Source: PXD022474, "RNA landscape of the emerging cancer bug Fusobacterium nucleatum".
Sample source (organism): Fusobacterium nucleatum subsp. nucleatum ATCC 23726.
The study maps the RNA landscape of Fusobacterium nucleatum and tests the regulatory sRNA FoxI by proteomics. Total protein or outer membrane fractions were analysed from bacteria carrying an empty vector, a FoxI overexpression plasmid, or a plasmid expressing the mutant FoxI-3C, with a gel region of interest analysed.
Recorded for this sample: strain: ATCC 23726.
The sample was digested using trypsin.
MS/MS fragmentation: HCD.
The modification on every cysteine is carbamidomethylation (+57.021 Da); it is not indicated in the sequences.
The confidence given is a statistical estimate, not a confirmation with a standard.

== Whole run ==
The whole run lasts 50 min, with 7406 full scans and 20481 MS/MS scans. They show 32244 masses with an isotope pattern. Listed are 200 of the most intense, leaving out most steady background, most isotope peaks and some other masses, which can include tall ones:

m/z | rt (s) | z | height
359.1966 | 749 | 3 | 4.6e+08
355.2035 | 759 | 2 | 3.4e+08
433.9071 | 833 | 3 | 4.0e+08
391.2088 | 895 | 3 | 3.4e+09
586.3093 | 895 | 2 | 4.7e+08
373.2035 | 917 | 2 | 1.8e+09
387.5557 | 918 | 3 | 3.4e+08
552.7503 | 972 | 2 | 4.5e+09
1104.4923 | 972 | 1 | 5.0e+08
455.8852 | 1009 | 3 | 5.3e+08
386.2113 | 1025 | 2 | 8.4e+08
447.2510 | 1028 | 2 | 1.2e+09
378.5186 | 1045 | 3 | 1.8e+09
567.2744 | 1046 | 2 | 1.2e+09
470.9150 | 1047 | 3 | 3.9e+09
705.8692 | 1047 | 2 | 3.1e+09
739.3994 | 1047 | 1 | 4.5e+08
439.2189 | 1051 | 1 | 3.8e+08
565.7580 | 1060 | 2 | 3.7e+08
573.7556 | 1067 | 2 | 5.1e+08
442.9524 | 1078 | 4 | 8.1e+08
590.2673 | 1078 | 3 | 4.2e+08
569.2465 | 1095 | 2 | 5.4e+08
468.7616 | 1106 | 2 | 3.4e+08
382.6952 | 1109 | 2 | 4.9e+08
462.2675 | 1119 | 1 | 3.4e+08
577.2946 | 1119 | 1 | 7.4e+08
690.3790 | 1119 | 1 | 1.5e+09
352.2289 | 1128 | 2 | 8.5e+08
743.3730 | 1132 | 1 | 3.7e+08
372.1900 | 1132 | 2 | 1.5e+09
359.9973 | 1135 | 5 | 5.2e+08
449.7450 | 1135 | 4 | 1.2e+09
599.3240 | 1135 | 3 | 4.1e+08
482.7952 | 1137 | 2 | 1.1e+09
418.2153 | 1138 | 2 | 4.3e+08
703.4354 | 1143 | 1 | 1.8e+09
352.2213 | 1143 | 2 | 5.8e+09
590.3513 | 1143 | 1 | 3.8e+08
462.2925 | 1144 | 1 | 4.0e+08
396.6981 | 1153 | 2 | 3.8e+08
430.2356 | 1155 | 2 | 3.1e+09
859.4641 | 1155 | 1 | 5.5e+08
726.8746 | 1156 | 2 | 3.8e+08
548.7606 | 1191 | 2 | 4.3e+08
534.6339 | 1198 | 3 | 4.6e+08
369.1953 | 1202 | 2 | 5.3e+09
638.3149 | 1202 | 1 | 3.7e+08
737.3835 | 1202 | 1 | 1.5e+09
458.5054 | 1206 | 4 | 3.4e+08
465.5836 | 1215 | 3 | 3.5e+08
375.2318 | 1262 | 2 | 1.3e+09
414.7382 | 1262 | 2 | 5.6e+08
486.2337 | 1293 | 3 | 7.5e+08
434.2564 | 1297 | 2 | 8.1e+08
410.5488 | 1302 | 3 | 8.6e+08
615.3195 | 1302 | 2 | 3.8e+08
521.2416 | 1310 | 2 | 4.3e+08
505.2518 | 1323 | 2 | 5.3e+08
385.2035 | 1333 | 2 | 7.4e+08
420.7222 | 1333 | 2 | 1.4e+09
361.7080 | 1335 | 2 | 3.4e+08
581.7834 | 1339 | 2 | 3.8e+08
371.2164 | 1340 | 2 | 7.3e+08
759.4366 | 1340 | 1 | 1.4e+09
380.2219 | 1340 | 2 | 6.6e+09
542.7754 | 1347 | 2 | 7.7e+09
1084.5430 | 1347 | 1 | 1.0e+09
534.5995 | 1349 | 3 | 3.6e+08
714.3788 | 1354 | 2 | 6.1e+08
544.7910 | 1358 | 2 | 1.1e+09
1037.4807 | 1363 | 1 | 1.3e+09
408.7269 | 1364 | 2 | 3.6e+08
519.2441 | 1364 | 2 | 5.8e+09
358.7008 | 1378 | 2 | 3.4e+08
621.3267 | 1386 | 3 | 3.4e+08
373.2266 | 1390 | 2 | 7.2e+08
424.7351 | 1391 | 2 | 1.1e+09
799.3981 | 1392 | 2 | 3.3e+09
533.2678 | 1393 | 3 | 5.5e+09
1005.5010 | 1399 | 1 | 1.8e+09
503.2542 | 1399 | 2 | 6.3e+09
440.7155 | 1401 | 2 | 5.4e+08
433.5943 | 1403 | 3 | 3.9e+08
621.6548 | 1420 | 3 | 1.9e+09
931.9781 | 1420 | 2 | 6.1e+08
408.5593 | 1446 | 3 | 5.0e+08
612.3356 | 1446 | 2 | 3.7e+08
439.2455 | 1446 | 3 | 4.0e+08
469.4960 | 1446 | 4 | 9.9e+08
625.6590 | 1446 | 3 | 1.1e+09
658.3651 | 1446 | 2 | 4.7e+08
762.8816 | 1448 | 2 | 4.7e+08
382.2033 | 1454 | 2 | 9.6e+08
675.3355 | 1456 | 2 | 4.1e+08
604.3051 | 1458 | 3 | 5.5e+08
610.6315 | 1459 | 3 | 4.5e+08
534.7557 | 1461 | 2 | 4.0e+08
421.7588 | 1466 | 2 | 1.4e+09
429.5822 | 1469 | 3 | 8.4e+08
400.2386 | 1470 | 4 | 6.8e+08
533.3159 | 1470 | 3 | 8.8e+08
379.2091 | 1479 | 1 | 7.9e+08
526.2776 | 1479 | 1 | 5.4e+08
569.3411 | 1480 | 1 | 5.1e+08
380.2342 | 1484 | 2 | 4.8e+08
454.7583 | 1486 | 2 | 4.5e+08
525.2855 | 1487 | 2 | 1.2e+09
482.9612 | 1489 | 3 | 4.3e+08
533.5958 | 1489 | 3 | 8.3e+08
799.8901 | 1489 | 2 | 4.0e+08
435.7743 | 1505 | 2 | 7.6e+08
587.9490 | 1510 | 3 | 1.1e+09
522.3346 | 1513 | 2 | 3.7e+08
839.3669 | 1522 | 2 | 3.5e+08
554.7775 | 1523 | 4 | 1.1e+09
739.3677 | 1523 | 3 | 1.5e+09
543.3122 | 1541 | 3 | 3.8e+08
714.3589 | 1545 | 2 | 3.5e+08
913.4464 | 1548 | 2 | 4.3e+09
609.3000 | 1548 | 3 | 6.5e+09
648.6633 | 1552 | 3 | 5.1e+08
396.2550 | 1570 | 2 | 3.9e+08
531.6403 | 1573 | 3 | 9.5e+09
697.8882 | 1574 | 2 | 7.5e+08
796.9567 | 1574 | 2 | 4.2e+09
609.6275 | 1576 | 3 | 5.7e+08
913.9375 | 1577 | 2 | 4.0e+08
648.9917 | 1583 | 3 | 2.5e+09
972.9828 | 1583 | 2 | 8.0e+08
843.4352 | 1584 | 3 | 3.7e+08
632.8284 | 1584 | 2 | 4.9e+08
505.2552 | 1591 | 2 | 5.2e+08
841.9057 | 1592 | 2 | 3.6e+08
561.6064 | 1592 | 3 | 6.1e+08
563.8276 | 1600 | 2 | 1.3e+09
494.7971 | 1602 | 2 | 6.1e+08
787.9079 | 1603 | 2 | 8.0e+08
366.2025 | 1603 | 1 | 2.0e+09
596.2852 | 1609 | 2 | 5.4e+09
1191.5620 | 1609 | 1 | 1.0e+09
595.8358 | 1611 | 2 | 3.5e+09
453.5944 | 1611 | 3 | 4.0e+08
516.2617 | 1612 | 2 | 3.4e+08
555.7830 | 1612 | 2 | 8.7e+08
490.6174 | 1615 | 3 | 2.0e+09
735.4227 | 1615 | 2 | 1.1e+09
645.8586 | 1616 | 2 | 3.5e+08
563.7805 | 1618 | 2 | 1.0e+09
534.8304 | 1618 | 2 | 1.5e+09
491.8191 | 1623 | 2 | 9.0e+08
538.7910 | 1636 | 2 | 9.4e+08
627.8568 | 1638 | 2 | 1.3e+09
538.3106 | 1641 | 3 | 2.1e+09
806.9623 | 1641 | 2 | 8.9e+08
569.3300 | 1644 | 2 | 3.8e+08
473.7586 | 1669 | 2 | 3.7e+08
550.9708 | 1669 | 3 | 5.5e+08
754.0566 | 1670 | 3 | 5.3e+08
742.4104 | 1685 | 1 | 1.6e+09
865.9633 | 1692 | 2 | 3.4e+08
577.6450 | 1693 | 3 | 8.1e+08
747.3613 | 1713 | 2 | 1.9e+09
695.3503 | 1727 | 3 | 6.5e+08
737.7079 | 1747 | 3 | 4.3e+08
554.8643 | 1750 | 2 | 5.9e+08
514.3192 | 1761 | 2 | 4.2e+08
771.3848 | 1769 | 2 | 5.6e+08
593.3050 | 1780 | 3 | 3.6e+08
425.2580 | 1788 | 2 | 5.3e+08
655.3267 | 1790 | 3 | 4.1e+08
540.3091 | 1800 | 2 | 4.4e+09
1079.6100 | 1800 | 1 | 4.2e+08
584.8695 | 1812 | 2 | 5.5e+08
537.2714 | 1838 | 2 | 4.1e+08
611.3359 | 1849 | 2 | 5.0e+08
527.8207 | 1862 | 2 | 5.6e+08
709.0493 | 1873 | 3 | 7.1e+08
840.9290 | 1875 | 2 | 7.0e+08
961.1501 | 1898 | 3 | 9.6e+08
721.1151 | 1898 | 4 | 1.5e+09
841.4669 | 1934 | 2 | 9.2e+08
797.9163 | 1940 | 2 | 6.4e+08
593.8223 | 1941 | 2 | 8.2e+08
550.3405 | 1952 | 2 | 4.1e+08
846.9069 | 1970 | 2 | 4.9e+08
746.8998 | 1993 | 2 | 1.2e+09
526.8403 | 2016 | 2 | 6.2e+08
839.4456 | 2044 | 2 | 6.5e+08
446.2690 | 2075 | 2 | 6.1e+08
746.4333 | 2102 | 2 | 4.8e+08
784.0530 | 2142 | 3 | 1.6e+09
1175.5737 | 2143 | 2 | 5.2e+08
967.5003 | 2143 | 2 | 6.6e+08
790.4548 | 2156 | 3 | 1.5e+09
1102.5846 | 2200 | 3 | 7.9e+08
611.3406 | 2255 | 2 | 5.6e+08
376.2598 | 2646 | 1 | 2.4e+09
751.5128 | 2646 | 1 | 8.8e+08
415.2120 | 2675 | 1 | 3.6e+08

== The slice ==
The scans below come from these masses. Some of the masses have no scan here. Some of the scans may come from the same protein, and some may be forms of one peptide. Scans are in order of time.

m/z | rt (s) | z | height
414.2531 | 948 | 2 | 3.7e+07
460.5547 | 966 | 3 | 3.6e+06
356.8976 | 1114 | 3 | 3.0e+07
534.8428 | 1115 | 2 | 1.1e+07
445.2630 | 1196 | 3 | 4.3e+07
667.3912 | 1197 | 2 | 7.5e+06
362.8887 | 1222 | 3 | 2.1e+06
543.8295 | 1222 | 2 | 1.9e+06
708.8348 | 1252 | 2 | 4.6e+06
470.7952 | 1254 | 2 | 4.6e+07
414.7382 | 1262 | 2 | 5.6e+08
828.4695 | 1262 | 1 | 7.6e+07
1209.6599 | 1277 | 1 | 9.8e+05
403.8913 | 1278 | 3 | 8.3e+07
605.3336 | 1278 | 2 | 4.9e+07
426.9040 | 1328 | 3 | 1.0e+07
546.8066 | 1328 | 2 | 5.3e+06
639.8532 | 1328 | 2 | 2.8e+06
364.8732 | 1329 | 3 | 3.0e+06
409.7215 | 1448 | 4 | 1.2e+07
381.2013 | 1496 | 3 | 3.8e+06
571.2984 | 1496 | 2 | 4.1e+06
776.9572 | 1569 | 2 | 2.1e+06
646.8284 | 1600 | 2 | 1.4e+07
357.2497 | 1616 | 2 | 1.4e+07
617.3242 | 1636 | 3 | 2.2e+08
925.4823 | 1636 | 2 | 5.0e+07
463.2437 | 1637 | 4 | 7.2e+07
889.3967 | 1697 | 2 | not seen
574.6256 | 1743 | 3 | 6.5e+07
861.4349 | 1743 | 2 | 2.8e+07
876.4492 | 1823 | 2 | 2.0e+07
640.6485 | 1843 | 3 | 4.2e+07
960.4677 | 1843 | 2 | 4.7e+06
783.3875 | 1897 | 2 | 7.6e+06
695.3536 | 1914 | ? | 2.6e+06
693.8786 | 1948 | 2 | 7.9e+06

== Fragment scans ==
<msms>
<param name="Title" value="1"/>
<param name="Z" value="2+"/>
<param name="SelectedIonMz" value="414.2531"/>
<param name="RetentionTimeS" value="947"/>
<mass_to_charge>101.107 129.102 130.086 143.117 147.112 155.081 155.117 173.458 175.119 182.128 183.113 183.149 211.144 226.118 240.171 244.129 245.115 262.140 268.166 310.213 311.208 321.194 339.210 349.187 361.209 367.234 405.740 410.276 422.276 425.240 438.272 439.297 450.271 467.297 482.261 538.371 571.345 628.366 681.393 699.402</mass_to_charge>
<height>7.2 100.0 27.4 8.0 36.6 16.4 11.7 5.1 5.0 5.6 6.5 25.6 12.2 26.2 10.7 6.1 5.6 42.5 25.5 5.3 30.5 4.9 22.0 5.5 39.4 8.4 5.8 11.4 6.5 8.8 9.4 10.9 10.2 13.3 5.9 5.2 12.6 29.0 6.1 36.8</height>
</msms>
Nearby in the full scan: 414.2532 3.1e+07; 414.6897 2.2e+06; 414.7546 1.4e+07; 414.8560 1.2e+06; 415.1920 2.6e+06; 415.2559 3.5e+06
Interpreted peaks:
ion	m/z
a1	101.107
y1-H2O	129.102
y1-NH3	130.086
y1	147.112
internal GP	155.081
b2-H2O	182.128
b2-NH3	183.113
internal PI-CO	183.149
internal PI	211.144
internal AGP	226.118
y2-H2O	244.129
y2-NH3	245.115
y2	262.140
internal GPI	268.166
internal PIV	310.213
y3	361.209
internal GPIV	367.234
precursor-NH3++	405.740
internal PIVD	425.240
b5-NH3	450.271
b5	467.297
y5	571.345
y6	628.366
b7	681.393
y7	699.402
Match: KAGPIVDK
How sure: 99%
Next best: nothing close

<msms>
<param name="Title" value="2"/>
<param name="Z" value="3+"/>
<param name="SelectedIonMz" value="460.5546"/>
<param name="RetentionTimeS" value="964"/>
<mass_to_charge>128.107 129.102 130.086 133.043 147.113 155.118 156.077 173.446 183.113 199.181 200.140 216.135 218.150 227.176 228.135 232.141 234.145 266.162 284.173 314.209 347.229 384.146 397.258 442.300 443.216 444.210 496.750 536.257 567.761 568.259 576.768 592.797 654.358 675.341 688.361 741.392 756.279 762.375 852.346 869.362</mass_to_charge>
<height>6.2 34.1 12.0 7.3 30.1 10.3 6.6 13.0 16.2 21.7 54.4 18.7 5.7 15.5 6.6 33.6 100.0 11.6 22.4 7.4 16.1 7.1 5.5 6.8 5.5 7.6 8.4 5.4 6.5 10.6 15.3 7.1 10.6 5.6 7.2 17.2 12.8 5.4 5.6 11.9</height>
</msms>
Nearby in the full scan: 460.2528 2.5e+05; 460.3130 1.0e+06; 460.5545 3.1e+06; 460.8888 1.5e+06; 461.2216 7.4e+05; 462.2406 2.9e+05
Interpreted peaks:
ion	m/z
y1-H2O	129.102
y1-NH3	130.086
Imm-C(cam)	133.043
y1	147.113
a2	200.140
b2	228.135
y2-H2O	266.162
y2	284.173
y3	397.258
y10++	496.750
y11-H2O++	567.761
y11-NH3++	568.259
y11++	576.768
y6	654.358
y7	741.392
Match: NLCGGHSGAEIHK
How sure: 99%
Next best: nothing close

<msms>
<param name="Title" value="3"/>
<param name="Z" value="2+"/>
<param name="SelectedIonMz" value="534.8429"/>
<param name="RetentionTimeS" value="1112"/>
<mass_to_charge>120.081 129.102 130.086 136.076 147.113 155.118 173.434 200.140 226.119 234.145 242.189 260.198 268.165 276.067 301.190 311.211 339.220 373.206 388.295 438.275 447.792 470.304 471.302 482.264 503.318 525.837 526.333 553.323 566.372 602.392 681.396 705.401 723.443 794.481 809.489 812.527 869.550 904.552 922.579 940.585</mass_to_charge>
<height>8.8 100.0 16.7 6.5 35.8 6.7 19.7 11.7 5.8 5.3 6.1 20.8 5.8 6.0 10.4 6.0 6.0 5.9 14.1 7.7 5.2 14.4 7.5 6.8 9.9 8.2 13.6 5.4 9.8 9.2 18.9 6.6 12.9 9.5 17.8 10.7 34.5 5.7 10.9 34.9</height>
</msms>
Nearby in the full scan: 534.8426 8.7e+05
Relative to scan 1, this peptide measures about 241.18 Da heavier. The peaks in common include scan 1's b7 and y1. Shifted by that mass: scan 1's y2 to 503.318 (y4 here), y3 to 602.392 (y5 here), y5 to 812.527 (y7 here), y6 to 869.550 (y8 here), y7 to 940.585 (y9 here).
Interpreted peaks:
ion	m/z
y1-H2O	129.102
y1-NH3	130.086
y1	147.113
b2	200.140
internal AGP	226.119
y2-H2O	242.189
y2	260.198
internal GPI	268.165
y3	388.295
y4	503.318
precursor-H2O++	525.837
precursor-NH3++	526.333
b6	566.372
y5	602.392
b7	681.396
b8	809.489
y7	812.527
y8	869.550
b9	922.579
y9	940.585
Match: KAGPIVDKIK
How sure: 99%
Next best: nothing close

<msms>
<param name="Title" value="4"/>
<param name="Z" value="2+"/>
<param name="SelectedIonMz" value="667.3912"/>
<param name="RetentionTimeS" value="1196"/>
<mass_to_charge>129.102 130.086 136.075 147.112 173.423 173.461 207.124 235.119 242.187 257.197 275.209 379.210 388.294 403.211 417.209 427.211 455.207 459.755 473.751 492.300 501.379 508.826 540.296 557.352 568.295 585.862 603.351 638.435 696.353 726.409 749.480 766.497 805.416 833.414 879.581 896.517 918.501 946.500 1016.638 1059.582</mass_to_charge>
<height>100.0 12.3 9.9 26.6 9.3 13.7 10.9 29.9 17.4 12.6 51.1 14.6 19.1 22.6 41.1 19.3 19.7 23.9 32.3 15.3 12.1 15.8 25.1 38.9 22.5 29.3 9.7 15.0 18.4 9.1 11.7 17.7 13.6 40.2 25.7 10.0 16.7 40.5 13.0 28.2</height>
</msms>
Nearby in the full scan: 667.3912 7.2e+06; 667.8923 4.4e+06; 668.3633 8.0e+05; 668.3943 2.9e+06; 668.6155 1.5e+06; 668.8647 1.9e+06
Interpreted peaks:
ion	m/z
y1-H2O	129.102
y1-NH3	130.086
Imm-Y	136.075
y1	147.112
internal PH-CO	207.124
internal PH	235.119
internal LK	242.187
y2-H2O	257.197
y2	275.209
internal HIQ	379.210
y3	388.294
b7++	417.209
a4	427.211
b4	455.207
b8++	473.751
y4	501.379
y8++	508.826
a5	540.296
y9++	557.352
b5	568.295
y10++	585.862
y5	638.435
b6	696.353
internal PHIQHL	726.409
y6-NH3	749.480
y6	766.497
a7	805.416
b7	833.414
y7	879.581
a8	918.501
b8	946.500
y8	1016.638
b9	1059.582
Match: YGPHIQHLLKK
How sure: 99%
Next best: nothing close

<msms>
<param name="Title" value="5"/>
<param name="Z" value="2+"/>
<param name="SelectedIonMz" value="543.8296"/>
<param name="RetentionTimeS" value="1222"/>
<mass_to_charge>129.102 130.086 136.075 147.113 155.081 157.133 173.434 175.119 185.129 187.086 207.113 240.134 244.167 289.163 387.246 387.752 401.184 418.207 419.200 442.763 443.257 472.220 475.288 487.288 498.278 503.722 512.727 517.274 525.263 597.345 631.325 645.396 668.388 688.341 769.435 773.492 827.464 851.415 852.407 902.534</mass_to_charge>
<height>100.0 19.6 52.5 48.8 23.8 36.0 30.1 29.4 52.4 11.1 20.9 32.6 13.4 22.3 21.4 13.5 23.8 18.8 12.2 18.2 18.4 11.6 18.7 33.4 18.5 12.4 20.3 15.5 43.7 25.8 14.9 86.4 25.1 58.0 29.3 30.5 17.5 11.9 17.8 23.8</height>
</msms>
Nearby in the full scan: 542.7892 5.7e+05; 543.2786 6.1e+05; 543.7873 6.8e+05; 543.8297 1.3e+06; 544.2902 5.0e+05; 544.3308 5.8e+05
Interpreted peaks:
ion	m/z
y1-H2O	129.102
y1-NH3	130.086
y1	147.113
a2	157.133
b2	185.129
y7++	387.246
y8-H2O++	442.763
y8-NH3++	443.257
y4	475.288
y9++	487.288
y6	645.396
y7	773.492
b8	827.464
y8	902.534
Match: LAEKGITNIK
How sure: 99%
Next best: nothing close

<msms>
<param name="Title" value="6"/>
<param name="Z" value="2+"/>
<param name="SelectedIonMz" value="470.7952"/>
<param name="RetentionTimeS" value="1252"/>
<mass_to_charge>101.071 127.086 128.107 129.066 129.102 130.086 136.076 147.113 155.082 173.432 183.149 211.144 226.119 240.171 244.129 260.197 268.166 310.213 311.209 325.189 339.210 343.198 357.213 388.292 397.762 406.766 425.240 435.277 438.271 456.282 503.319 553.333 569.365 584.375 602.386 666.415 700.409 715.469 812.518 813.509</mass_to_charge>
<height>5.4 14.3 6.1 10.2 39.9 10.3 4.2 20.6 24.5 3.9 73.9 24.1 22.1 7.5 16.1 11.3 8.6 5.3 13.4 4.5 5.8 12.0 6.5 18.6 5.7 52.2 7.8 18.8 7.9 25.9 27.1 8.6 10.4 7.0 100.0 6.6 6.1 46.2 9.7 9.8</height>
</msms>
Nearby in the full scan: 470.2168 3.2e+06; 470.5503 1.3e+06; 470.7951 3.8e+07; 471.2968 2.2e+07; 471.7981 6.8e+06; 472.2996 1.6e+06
Against scan 3, the neutral mass is about 128.10 Da lighter. The peaks in common include that scan's y1, y2, y3, y4, y5 and y7. Moved by the same mass: scan 3's b6 to 438.271 (b5 here).
Interpreted peaks:
ion	m/z
a2	101.071
internal GP-CO	127.086
b2	129.066
y1-H2O	129.102
y1-NH3	130.086
y1	147.113
internal GP	155.082
internal PI-CO	183.149
internal PI	211.144
b3	226.119
internal DK	244.129
y2	260.197
internal GPI	268.166
internal PIV	310.213
internal VDK	343.198
internal DKI	357.213
y3	388.292
y7-H2O++	397.762
y7++	406.766
internal PIVD	425.240
y8++	435.277
b5	438.271
internal IVDK	456.282
y4	503.319
internal PIVDK	553.333
y5-H2O	584.375
y5	602.386
internal PIVDKI	666.415
y6	715.469
y7	812.518
Match: AGPIVDKIK
How sure: 99%
Next best: nothing close

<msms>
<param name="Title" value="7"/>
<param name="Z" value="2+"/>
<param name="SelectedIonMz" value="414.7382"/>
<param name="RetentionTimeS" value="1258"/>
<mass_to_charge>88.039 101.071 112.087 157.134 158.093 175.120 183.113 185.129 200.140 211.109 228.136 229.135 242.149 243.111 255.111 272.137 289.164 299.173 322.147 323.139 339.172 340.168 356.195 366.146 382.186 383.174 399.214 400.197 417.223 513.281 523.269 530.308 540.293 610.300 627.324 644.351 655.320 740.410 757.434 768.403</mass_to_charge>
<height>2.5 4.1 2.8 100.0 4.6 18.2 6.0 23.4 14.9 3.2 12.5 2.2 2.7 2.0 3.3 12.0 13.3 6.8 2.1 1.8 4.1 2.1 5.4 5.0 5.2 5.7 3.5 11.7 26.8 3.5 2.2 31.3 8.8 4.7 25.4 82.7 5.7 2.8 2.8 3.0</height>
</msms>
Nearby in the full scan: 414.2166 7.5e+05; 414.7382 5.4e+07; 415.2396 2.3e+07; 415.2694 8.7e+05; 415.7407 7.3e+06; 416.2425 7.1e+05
Interpreted peaks:
ion	m/z
Imm-Q	101.071
Imm-R-NH3	112.087
a2	157.134
y1-NH3	158.093
y1	175.120
b2	185.129
internal LN-CO	200.140
internal LN	228.136
internal LQ	242.149
internal QN	243.111
y2-NH3	272.137
y2	289.164
b3	299.173
internal NLQ	356.195
y3-H2O	399.214
y3-NH3	400.197
y3	417.223
y4-NH3	513.281
y4	530.308
y5-NH3	627.324
y5	644.351
y6-NH3	740.410
y6	757.434
Match: ALNLQNR
How sure: 98%
Next best: nothing close

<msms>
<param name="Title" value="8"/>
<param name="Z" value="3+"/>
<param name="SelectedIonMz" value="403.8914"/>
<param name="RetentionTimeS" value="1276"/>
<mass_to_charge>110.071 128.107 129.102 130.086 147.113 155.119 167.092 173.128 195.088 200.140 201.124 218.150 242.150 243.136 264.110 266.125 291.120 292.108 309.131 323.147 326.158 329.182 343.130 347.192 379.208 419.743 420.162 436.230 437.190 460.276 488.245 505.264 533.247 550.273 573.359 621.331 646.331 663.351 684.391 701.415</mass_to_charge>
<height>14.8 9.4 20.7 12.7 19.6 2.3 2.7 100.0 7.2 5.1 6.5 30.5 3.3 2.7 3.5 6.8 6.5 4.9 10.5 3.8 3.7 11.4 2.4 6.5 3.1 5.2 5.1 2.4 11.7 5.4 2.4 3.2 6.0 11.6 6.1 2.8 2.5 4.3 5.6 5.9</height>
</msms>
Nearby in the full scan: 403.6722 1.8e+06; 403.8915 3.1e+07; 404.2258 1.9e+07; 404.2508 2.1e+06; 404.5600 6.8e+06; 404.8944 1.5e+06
Interpreted peaks:
ion	m/z
Imm-H	110.071
y1-H2O	129.102
y1-NH3	130.086
y1	147.113
internal GH-CO	167.092
a2	173.128
internal GH	195.088
y2-H2O	200.140
b2	201.124
y2	218.150
internal QL	242.150
internal IE	243.136
internal HQ	266.125
internal NGH	309.131
internal GHQ	323.147
y3-H2O	329.182
y3	347.192
internal HQL	379.208
y7++	419.743
internal GHQL	436.230
internal NGHQ	437.190
y4	460.276
b9-NH3++	488.245
y5	573.359
y6-NH3	684.391
y6	701.415
Match: SINGHQLIEAK
How sure: 99%
Next best: nothing close

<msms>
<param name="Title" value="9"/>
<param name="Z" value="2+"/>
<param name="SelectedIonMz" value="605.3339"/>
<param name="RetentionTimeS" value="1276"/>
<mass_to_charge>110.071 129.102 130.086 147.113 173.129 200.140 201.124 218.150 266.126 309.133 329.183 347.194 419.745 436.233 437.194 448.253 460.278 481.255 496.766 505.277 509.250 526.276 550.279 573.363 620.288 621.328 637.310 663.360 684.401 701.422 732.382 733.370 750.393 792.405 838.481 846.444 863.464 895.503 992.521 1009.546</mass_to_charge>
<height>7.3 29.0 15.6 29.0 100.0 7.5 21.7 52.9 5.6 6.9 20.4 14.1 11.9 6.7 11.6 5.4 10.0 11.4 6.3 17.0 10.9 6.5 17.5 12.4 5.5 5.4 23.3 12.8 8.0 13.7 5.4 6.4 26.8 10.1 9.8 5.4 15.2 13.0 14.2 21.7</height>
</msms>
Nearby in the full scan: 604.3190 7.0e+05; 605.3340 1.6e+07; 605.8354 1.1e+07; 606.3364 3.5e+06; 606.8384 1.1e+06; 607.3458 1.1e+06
The same neutral mass as scan 8, at another charge and at about the same time. Shared peaks include scan 8's b2, y1, y2, y3, y4, y5, y6 and y7++.
Interpreted peaks:
ion	m/z
Imm-H	110.071
y1-H2O	129.102
y1-NH3	130.086
y1	147.113
a2	173.129
y2-H2O	200.140
b2	201.124
y2	218.150
internal HQ	266.126
internal NGH	309.133
y3-H2O	329.183
y3	347.194
y7++	419.745
internal GHQL	436.233
internal NGHQ	437.194
y8++	448.253
y4	460.278
a5	481.255
b9++	496.766
y9++	505.277
b5	509.250
y5	573.363
b6	637.310
y6-NH3	684.401
y6	701.422
b7-H2O	732.382
b7-NH3	733.370
b7	750.393
y7	838.481
b8-NH3	846.444
y8	895.503
b9	992.521
y9	1009.546
Match: SINGHQLIEAK
How sure: 99%
Next best: nothing close

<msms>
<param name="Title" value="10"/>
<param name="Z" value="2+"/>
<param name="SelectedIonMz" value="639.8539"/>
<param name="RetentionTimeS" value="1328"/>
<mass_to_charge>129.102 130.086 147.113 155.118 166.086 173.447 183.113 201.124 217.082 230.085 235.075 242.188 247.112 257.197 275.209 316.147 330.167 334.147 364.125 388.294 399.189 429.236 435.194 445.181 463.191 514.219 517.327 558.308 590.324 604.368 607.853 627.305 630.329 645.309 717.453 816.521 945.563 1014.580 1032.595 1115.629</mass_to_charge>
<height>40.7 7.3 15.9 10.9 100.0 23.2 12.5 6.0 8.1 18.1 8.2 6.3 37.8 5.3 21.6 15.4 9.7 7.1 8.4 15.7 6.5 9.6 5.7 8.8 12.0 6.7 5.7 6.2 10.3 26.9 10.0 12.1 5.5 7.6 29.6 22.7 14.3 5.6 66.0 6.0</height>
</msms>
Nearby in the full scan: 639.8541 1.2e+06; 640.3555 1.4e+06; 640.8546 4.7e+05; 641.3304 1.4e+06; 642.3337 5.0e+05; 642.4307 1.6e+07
Interpreted peaks:
ion	m/z
y1-H2O	129.102
y1-NH3	130.086
y1	147.113
b2-CH4SO	183.113
internal IS	201.124
internal SE	217.082
internal M[+15.9949]S	235.075
internal IK	242.188
b2	247.112
y2-H2O	257.197
y2	275.209
internal ISE	330.167
b3	334.147
y3	388.294
b4-CH4SO	399.189
internal SEVI	429.236
a4	435.194
b4-H2O	445.181
b4	463.191
y10++	590.324
y5	604.368
precursor-CH4SO++	607.853
y6	717.453
y7	816.521
y8	945.563
y9-H2O	1014.580
y9	1032.595
y10-CH4SO	1115.629
Match: VM[+15.9949]SEVISEIKK
How sure: 99%
Next best: nothing close

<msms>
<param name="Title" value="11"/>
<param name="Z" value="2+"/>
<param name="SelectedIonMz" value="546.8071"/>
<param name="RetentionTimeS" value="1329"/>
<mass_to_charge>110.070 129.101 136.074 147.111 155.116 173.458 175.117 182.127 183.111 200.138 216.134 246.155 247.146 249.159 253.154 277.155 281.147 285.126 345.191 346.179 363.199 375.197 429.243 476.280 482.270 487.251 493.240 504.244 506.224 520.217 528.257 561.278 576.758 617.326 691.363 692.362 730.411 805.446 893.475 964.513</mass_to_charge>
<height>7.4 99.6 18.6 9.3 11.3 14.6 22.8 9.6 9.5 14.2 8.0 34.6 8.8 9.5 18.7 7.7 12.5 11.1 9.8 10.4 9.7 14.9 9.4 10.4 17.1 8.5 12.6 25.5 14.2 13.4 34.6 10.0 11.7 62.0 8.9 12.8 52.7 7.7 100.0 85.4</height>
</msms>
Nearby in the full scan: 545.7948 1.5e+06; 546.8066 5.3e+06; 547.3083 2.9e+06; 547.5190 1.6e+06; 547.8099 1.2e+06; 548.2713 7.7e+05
Interpreted peaks:
ion	m/z
Imm-Y	136.074
y1	175.117
b2-H2O	182.127
b2-NH3	183.111
b2	200.138
y2	246.155
internal YL-CO	249.159
internal YL	277.155
b3-H2O	345.191
b3-NH3	346.179
b3	363.199
y3	375.197
b4	476.280
y4	504.244
y5	617.326
y6	730.411
y7	893.475
y8	964.513
Match: KAYLIEEAR
How sure: 99%
Next best: nothing close

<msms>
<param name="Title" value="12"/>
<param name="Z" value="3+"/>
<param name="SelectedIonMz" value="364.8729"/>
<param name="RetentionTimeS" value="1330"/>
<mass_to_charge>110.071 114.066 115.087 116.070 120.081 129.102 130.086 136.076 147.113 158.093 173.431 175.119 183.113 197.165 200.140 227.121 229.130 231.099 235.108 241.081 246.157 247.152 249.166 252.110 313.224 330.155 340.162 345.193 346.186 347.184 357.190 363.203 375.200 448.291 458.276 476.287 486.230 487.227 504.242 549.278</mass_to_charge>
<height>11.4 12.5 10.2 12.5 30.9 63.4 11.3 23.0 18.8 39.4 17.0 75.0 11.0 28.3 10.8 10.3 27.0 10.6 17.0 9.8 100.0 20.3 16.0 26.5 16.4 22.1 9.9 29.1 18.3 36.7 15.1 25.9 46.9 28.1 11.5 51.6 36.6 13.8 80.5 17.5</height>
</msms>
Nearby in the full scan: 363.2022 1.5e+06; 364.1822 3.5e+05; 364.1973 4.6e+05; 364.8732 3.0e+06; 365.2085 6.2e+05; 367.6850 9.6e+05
Same neutral mass as scan 11, at another charge and at about the same time. Shared peaks include that scan's b2, b3, b4, y1, y2, y3 and y4.
Interpreted peaks:
ion	m/z
Imm-Y	136.076
y1-NH3	158.093
y1	175.119
b2-NH3	183.113
b2	200.140
y2-NH3	229.130
internal AY	235.108
y2	246.157
b3-H2O	345.193
y3-H2O	357.190
b3	363.203
y3	375.200
a4	448.291
b4-H2O	458.276
b4	476.287
y4-H2O	486.230
y4	504.242
Match: KAYLIEEAR
How sure: 99%
Next best: nothing close

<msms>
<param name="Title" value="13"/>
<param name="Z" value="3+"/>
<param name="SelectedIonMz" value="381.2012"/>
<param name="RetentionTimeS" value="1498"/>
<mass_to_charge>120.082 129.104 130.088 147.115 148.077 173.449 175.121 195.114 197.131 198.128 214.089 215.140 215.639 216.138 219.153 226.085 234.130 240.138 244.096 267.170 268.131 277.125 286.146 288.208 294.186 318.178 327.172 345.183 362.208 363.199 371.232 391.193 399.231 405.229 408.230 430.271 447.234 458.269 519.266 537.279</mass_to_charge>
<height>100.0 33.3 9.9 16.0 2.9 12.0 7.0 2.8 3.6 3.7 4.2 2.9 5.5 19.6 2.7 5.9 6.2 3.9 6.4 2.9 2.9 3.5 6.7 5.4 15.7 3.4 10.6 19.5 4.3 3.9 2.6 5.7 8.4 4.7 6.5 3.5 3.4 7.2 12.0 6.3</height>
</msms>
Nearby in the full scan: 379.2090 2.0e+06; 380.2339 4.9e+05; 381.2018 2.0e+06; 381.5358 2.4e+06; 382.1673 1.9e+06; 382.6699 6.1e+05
Interpreted peaks:
ion	m/z
Imm-F	120.082
y1-H2O	129.104
y1-NH3	130.088
y1	147.115
b2-H2O	198.128
b2	216.138
internal EN-H2O	226.085
internal EN	244.096
y2	294.186
b3-H2O	327.172
b3	345.183
internal KEI	371.232
y3	408.230
a4	430.271
b4	458.269
y4-H2O	519.266
y4	537.279
Match: SKEIFENFK
How sure: 99%
Next best: nothing close

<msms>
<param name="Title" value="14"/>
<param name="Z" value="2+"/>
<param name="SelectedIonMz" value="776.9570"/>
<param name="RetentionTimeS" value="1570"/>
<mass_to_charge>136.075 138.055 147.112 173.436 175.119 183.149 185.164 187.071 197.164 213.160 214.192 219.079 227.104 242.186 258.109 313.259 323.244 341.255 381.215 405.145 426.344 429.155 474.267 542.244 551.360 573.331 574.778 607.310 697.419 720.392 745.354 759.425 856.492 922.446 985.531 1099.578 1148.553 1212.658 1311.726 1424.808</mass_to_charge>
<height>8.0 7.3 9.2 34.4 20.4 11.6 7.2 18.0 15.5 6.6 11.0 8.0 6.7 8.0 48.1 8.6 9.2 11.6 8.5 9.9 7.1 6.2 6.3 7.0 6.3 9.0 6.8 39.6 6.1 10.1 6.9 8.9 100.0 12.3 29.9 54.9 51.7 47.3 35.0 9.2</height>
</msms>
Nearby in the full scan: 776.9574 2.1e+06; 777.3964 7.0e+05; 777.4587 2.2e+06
Interpreted peaks:
ion	m/z
y1	175.119
internal IV-CO	185.164
internal IV	213.160
a2	214.192
internal EP	227.104
b2	242.186
a3	313.259
b3-H2O	323.244
b3	341.255
y4	474.267
b5-NH3	551.360
y5	573.331
b6	697.419
y8	856.492
y9	985.531
y10	1099.578
y11	1212.658
y12	1311.726
y13	1424.808
Match: KIVLNEPSVVAVER
How sure: 99%
Next best: nothing close

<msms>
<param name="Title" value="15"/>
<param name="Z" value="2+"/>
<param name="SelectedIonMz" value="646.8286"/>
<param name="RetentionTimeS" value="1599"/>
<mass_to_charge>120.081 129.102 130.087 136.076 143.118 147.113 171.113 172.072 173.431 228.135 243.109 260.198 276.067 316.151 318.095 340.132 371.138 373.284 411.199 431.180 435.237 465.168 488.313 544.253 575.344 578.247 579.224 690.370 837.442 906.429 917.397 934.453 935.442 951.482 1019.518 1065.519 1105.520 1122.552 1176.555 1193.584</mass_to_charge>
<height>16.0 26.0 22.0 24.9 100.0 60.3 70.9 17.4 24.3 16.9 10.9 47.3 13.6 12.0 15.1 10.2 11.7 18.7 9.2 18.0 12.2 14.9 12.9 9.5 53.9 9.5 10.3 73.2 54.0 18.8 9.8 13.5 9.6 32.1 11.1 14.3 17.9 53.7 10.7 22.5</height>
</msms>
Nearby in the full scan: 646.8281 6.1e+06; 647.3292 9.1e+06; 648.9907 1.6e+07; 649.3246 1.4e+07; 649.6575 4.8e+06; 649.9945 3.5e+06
Interpreted peaks:
ion	m/z
Imm-F	120.081
y1-H2O	129.102
y1-NH3	130.087
a2	143.118
y1	147.113
b2	171.113
internal GN	172.072
b3	228.135
internal AGN	243.109
y2	260.198
internal SDI	316.151
internal DSD	318.095
y3	373.284
internal DSDI	431.180
y4	488.313
y5	575.344
y6	690.370
y7	837.442
y8-NH3	934.453
y8	951.482
y9	1065.519
y10-NH3	1105.520
y10	1122.552
y11-NH3	1176.555
y11	1193.584
Match: VAGNNFDSDIIK
How sure: 99%
Next best: nothing close

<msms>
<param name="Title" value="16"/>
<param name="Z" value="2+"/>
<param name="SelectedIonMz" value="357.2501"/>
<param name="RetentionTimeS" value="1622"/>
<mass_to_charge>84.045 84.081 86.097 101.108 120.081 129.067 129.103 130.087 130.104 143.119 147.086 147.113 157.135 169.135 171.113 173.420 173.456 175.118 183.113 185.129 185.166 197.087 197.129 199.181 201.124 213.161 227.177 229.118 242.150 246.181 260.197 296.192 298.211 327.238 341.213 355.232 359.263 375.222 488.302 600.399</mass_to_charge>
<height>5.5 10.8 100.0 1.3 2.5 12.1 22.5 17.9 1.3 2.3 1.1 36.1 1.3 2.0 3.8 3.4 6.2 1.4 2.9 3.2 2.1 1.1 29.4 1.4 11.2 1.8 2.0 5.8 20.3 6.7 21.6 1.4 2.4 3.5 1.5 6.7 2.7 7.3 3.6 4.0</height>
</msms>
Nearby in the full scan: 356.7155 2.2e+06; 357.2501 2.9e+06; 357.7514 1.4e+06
Interpreted peaks:
ion	m/z
Imm-K-NH3	84.081
Imm-L/I	86.097
Imm-K	101.108
internal GA	129.067
y1-H2O	129.103
y1-NH3	130.087
y1-H2O M+1	130.104
a2	143.119
y1	147.113
internal AL-CO	157.135
b2	171.113
internal AL	185.129
internal LV-CO	185.166
internal LL-CO	199.181
internal LV	213.161
internal LL	227.177
b3	242.150
y2	246.181
internal ALL	298.211
a4	327.238
b4	355.232
y3	359.263
y6	600.399
Match: LGALLVK
How sure: 99%
Next best: nothing close

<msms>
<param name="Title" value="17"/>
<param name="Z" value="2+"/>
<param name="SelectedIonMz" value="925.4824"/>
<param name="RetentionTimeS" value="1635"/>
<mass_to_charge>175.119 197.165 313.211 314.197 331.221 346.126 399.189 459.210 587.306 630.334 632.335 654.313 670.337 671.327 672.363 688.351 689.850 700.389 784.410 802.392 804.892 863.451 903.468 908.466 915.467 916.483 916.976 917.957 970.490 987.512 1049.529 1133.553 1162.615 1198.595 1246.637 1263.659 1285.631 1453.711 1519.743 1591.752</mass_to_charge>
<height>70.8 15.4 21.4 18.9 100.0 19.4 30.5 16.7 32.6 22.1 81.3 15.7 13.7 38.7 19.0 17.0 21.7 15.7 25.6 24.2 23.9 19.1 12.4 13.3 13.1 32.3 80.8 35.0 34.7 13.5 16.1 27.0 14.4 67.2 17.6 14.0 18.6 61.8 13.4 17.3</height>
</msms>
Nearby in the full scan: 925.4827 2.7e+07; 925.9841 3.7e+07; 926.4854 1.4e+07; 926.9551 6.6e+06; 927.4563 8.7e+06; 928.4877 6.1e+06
Interpreted peaks:
ion	m/z
y1	175.119
y2-H2O	313.211
y2-NH3	314.197
y2	331.221
internal TED	346.126
internal ITED	459.210
b5	587.306
y10++	632.335
y6-H2O	670.337
y6-NH3	671.327
y6	688.351
y11++	689.850
b6	700.389
y7-NH3	784.410
y13++	804.892
b7	863.451
precursor-H2O++	916.483
precursor-NH3++	916.976
y8-NH3	970.490
y8	987.512
b8	1049.529
y9-NH3	1133.553
b9	1162.615
y10-NH3	1246.637
y10	1263.659
b13	1519.743
y13-NH3	1591.752
Match: KITEDLYWIGANDRR
How sure: 99%
Next best: nothing close

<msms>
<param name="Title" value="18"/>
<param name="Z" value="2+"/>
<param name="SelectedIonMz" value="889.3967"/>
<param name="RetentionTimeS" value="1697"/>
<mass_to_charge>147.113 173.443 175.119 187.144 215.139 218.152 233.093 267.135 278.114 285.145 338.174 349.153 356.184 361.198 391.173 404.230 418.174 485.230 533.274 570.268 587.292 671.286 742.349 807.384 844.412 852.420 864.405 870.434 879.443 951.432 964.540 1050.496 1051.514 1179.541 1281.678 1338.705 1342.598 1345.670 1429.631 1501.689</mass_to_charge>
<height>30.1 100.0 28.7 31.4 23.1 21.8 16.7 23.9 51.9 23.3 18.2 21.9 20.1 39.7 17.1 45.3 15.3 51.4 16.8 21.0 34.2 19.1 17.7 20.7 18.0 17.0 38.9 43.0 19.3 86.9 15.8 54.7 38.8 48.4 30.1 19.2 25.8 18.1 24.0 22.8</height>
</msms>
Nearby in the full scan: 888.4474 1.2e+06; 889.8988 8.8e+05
Interpreted peaks:
ion	m/z
y1	175.119
b2	278.114
b3	349.153
y2	361.198
b4-H2O	418.174
y4-NH3	570.268
y4	587.292
y6	807.384
y7	864.405
y8	951.432
y9	1050.496
y10	1179.541
y11	1342.598
y12	1429.631
Match: YNASYEVSGGYPEWR
How sure: 99%
Next best: nothing close

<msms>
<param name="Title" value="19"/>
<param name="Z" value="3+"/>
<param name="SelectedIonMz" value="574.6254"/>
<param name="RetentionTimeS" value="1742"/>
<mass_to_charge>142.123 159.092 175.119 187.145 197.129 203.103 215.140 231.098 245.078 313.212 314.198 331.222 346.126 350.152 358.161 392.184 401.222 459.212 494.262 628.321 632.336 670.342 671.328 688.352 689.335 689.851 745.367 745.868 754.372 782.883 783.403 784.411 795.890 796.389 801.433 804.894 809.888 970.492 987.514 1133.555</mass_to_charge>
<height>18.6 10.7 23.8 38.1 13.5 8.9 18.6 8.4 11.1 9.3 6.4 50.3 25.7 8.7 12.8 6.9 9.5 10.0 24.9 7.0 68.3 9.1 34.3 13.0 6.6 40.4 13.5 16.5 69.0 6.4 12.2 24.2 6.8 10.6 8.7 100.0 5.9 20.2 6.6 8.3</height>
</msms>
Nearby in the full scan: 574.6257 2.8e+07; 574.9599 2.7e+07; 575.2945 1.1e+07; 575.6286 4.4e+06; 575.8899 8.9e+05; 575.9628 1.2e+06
Against scan 17, the neutral mass is about 128.10 Da lighter. Shared peaks include scan 17's y1, y2, y6, y8, y10++, y11++ and y13++. Shifted by that mass: scan 17's b5 to 459.212 (b4 here).
Interpreted peaks:
ion	m/z
Imm-W	159.092
y1	175.119
a2	187.145
b2-H2O	197.129
internal TE-CO	203.103
b2	215.140
internal TE	231.098
internal ED	245.078
y2-H2O	313.212
y2-NH3	314.198
y2	331.222
internal TED	346.126
internal YW	350.152
internal EDL	358.161
internal DLY	392.184
y7++	401.222
b4	459.212
y8++	494.262
y10++	632.336
y6-H2O	670.342
y6-NH3	671.328
y6	688.352
y11++	689.851
y12-H2O++	745.367
y12-H2O++ M+1	745.868
y12++	754.372
y7-NH3	784.411
y13-H2O++	795.890
y13-NH3++	796.389
y7	801.433
y13++	804.894
y8-NH3	970.492
y8	987.514
y9-NH3	1133.555
Match: ITEDLYWIGANDRR
How sure: 99%
Next best: nothing close

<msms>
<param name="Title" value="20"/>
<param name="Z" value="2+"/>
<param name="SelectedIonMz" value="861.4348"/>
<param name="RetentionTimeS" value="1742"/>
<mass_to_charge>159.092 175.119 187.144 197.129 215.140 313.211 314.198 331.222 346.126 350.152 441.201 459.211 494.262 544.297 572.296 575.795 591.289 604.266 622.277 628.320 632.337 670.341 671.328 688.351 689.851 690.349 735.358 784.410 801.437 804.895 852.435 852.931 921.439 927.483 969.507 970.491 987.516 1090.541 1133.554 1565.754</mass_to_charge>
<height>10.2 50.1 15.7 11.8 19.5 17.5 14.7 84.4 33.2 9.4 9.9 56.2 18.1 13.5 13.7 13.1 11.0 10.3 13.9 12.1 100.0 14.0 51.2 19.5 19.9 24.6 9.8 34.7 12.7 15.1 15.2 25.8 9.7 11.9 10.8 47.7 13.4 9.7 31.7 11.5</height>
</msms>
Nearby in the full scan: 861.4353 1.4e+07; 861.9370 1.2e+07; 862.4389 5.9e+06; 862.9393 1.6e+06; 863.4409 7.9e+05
Same neutral mass as scan 19, in a different charge state and at about the same time. The peaks in common include that scan's y2, y6, y7, y8, y8++, y10++, y11++ and y13++.
Interpreted peaks:
ion	m/z
Imm-W	159.092
y1	175.119
a2	187.144
b2-H2O	197.129
b2	215.140
y2-H2O	313.211
y2-NH3	314.198
y2	331.222
internal TED	346.126
internal YW	350.152
b4-H2O	441.201
b4	459.211
y8++	494.262
a5	544.297
b5	572.296
y9++	575.795
y10++	632.337
y6-H2O	670.341
y6-NH3	671.328
y6	688.351
y11++	689.851
y11++ M+1	690.349
b6	735.358
y7-NH3	784.410
y7	801.437
y13++	804.895
precursor-H2O++	852.435
precursor-NH3++	852.931
b7	921.439
y8-H2O	969.507
y8-NH3	970.491
y8	987.516
y9-NH3	1133.554
Match: ITEDLYWIGANDRR
How sure: 99%
Next best: nothing close

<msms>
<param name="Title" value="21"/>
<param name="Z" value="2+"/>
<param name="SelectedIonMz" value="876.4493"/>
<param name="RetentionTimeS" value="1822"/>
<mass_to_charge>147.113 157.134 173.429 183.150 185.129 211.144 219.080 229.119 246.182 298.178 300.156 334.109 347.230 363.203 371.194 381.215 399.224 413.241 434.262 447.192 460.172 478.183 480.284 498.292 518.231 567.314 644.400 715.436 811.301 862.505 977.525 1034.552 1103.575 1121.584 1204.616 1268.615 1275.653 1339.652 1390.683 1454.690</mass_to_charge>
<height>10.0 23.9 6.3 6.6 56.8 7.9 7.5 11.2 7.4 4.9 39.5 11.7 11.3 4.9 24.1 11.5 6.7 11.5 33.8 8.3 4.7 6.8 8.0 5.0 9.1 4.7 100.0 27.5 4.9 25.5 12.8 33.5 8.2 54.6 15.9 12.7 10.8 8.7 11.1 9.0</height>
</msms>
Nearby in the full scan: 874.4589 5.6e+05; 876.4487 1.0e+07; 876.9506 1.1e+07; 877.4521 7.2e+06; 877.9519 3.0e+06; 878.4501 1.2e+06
Interpreted peaks:
ion	m/z
y1	147.113
a2	157.134
internal PI-CO	183.150
b2	185.129
internal PI	211.144
internal AM[+15.9949]	219.080
internal LD	229.119
y2	246.182
internal PIS	298.178
internal ALD	300.156
internal DAM[+15.9949]	334.109
y3	347.230
internal ALDA	371.194
internal PIST	399.224
b4	413.241
y4	434.262
internal LDAM[+15.9949]	447.192
internal PISTV	498.292
b6-CH4SO	567.314
y6	644.400
y7	715.436
y8	862.505
y9	977.525
y10	1034.552
y11-H2O	1103.575
y11	1121.584
y12-CH4SO	1204.616
y12	1268.615
y13-CH4SO	1275.653
y13	1339.652
y14-CH4SO	1390.683
y14	1454.690
Match: IALDAM[+15.9949]SGDFAPISTVK
How sure: 99%
Next best: nothing close

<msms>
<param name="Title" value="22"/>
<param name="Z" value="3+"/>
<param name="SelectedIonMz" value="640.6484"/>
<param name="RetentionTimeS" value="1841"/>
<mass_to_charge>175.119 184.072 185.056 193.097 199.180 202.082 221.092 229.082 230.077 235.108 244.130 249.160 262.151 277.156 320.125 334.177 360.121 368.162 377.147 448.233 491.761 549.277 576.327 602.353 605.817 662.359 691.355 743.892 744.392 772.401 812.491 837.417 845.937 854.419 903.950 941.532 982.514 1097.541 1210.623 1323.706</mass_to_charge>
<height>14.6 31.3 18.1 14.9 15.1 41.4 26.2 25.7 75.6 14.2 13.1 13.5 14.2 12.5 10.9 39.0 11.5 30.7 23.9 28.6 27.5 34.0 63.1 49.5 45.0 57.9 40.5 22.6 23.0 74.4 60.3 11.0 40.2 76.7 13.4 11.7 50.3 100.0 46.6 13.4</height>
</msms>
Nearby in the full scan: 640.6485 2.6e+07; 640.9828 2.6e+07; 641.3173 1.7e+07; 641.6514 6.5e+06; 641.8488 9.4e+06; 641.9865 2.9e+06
Interpreted peaks:
ion	m/z
y1	175.119
internal GY-CO	193.097
a2	202.082
internal GY	221.092
b2	230.077
internal DK	244.130
internal YL-CO	249.160
y2	262.151
internal YL	277.156
internal DFG	320.125
internal GYL	334.177
b3-NH3	360.121
internal FGY	368.162
b3	377.147
y3	448.233
y7++	491.761
y8++	549.277
y4	576.327
y9++	605.817
y10++	662.359
y5	691.355
y11++	743.892
y11++ M+1	744.392
y12++	772.401
y13-NH3++	837.417
y13++	845.937
y6	854.419
y7	982.514
y8	1097.541
y9	1210.623
y10	1323.706
Match: NDFGYLIDKYDKWSR
How sure: 50%
Next best: NDFGYIIDKYDKWSR - 50%

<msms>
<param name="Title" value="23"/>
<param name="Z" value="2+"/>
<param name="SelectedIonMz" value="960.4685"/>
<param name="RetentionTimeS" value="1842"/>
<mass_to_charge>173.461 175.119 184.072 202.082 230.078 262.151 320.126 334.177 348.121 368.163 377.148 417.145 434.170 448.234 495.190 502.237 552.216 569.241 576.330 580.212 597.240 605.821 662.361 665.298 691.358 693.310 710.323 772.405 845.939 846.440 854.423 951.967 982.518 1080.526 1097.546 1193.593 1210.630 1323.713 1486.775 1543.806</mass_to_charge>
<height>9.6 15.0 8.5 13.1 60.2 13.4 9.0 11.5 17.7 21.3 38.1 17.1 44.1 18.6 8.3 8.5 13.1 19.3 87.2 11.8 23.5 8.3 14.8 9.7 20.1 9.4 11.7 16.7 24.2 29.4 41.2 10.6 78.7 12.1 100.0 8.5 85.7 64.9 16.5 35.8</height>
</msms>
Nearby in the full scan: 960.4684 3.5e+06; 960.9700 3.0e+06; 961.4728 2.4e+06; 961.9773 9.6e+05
Interpreted peaks:
ion	m/z
y1	175.119
a2	202.082
b2	230.078
y2	262.151
internal DFG	320.126
internal GYL	334.177
internal FGY	368.163
b3	377.148
b4-NH3	417.145
b4	434.170
y3	448.234
a5	569.241
y4	576.330
b5-NH3	580.212
b5	597.240
y9++	605.821
y10++	662.361
y5	691.358
b6	710.323
y12++	772.405
y13++	845.939
y13++ M+1	846.440
y6	854.423
precursor-NH3++	951.967
y7	982.518
y8-NH3	1080.526
y8	1097.546
y9-NH3	1193.593
y9	1210.630
y10	1323.713
y11	1486.775
y12	1543.806
Match: NDFGYLIDKYDKWSR
How sure: 50%
Next best: NDFGYIIDKYDKWSR - 50%

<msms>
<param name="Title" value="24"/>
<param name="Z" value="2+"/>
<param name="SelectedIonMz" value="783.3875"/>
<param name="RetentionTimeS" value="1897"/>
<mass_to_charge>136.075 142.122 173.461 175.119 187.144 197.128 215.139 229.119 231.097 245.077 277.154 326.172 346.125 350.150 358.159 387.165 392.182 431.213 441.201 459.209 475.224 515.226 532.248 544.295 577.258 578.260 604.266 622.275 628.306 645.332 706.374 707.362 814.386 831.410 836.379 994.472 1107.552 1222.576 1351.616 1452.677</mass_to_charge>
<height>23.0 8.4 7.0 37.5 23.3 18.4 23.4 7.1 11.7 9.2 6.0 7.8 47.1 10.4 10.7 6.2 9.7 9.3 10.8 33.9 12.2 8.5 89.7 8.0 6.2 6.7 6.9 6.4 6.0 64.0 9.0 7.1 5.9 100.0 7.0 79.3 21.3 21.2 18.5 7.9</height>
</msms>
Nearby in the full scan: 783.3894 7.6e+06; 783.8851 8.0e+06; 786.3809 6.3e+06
Relative to scan 19, this peptide measures about 156.09 Da lighter. The peaks in common include scan 19's b2, b4 and y1. Shifted by that mass: that scan's y6 to 532.248 (y5 here), y7 to 645.332 (y6 here), y8 to 831.410 (y7 here).
Interpreted peaks:
ion	m/z
Imm-Y	136.075
y1	175.119
a2	187.144
b2-H2O	197.128
b2	215.139
internal DL	229.119
internal TE	231.097
internal ED	245.077
internal LY	277.154
b3-H2O	326.172
internal TED	346.125
internal YW	350.150
internal EDL	358.159
y3-NH3	387.165
internal DLY	392.182
a4	431.213
b4-H2O	441.201
b4	459.209
y4	475.224
y5-NH3	515.226
y5	532.248
internal DLYW	578.260
y6-NH3	628.306
y6	645.332
y7-NH3	814.386
y7	831.410
y8	994.472
y9	1107.552
y10	1222.576
y11	1351.616
y12	1452.677
Match: ITEDLYWIGANDR
How sure: 99%
Next best: nothing close

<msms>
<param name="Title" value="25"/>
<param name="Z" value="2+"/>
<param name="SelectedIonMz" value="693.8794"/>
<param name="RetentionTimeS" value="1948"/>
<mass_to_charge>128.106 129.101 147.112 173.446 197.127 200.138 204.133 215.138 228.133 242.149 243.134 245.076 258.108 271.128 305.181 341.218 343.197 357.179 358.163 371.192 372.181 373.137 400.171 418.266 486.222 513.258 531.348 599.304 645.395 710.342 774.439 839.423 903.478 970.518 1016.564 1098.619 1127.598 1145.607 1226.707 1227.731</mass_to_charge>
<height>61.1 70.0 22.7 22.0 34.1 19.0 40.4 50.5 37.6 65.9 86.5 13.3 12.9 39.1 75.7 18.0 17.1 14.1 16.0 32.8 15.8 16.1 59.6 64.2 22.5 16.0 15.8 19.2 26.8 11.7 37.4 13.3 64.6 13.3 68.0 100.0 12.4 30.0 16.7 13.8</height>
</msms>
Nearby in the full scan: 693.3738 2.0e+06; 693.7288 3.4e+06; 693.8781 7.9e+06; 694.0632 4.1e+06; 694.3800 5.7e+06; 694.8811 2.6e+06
Interpreted peaks:
ion	m/z
y1-H2O	129.101
y1	147.112
internal LT-H2O	197.127
internal NI-CO	200.138
y2	204.133
internal LT	215.138
internal NI	228.133
b3	242.149
internal LE	243.134
y3	305.181
internal NIL	341.218
a4	343.197
internal ENI	357.179
b4	371.192
internal EEN	373.137
y4	418.266
internal LEEN	486.222
y5	531.348
y6	645.395
y7	774.439
y8	903.478
y9	1016.564
y10-H2O	1127.598
y10	1145.607
Match: GALELEENILTGK
How sure: 99%
Next best: nothing close

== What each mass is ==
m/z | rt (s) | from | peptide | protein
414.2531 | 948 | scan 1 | KAGPIVDK | Metallo-beta-lactamase domain protein (D5RDA1)
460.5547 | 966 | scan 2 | NLCGGHSGAEIHK | pepD
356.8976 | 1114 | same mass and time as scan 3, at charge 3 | KAGPIVDKIK | Metallo-beta-lactamase domain protein (D5RDA1)
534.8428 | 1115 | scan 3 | KAGPIVDKIK | Metallo-beta-lactamase domain protein (D5RDA1)
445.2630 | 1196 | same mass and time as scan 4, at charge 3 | YGPHIQHLLKK | Metallo-beta-lactamase domain protein (D5RDA1)
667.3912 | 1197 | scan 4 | YGPHIQHLLKK | Metallo-beta-lactamase domain protein (D5RDA1)
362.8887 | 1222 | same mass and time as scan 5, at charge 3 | LAEKGITNIK | Metallo-beta-lactamase domain protein (D5RDA1)
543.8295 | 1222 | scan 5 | LAEKGITNIK | Metallo-beta-lactamase domain protein (D5RDA1)
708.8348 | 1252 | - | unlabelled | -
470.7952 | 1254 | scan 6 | AGPIVDKIK | Metallo-beta-lactamase domain protein (D5RDA1)
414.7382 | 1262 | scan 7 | ALNLQNR | Metallo-beta-lactamase domain protein (D5RDA1)
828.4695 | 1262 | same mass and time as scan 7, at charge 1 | ALNLQNR | Metallo-beta-lactamase domain protein (D5RDA1)
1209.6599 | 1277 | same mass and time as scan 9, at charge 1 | SINGHQLIEAK | Metallo-beta-lactamase domain protein (D5RDA1)
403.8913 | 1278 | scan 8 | SINGHQLIEAK | Metallo-beta-lactamase domain protein (D5RDA1)
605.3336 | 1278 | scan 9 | SINGHQLIEAK | Metallo-beta-lactamase domain protein (D5RDA1)
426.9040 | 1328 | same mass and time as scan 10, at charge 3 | VM[+15.9949]SEVISEIKK | pepD
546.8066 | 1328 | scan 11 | KAYLIEEAR | ppx2
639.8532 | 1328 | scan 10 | VM[+15.9949]SEVISEIKK | pepD
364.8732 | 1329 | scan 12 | KAYLIEEAR | ppx2
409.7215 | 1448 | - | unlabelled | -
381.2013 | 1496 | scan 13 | SKEIFENFK | pepD
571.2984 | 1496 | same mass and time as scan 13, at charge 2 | SKEIFENFK | pepD
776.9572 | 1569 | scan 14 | KIVLNEPSVVAVER | ppx2
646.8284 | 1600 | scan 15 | VAGNNFDSDIIK | ppx2
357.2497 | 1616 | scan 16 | LGALLVK | plsX
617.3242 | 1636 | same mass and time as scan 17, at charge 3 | KITEDLYWIGANDRR | Metallo-beta-lactamase domain protein (D5RDA1)
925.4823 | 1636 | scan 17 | KITEDLYWIGANDRR | Metallo-beta-lactamase domain protein (D5RDA1)
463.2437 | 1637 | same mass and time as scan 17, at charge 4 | KITEDLYWIGANDRR | Metallo-beta-lactamase domain protein (D5RDA1)
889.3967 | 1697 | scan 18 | YNASYEVSGGYPEWR | pepD
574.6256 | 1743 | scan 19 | ITEDLYWIGANDRR | Metallo-beta-lactamase domain protein (D5RDA1)
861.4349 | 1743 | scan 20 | ITEDLYWIGANDRR | Metallo-beta-lactamase domain protein (D5RDA1)
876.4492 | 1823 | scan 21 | IALDAM[+15.9949]SGDFAPISTVK | plsX
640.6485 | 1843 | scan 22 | NDFGYLIDKYDKWSR (I or L uncertain) | Metallo-beta-lactamase domain protein (D5RDA1)
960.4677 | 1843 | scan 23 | NDFGYLIDKYDKWSR (I or L uncertain) | Metallo-beta-lactamase domain protein (D5RDA1)
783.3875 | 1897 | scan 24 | ITEDLYWIGANDR | Metallo-beta-lactamase domain protein (D5RDA1)
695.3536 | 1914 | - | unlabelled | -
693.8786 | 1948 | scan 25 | GALELEENILTGK | pepD

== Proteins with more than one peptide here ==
- Scans 1, 3, 4, 5, 6, 7, 8, 9, 17, 19, 20, 22, 23 and 24: 11 peptides of Metallo-beta-lactamase domain protein (HMPREF0397_1186, D5RDA1). These scans cover residues 6-20, 118-128, 206-225, 237-251, 281-290 and 336-342 of its 405 residues.
- Scans 2, 10, 13, 18 and 25: 5 peptides of Cytosol non-specific dipeptidase (pepD, D5REV5). These scans cover residues 152-164, 212-224, 232-242, 282-290 and 389-403 of its 486 residues.
- Scans 11, 12, 14 and 15: 3 peptides of Cell shape-determining protein MreB (ppx2, D5RB70). These scans cover residues 30-43, 132-140 and 184-195 of its 342 residues.
- Scans 16 and 21: 2 peptides of Phosphate acyltransferase (plsX, Q8RGX8). These scans cover residues 3-19 and 261-267 of its 332 residues.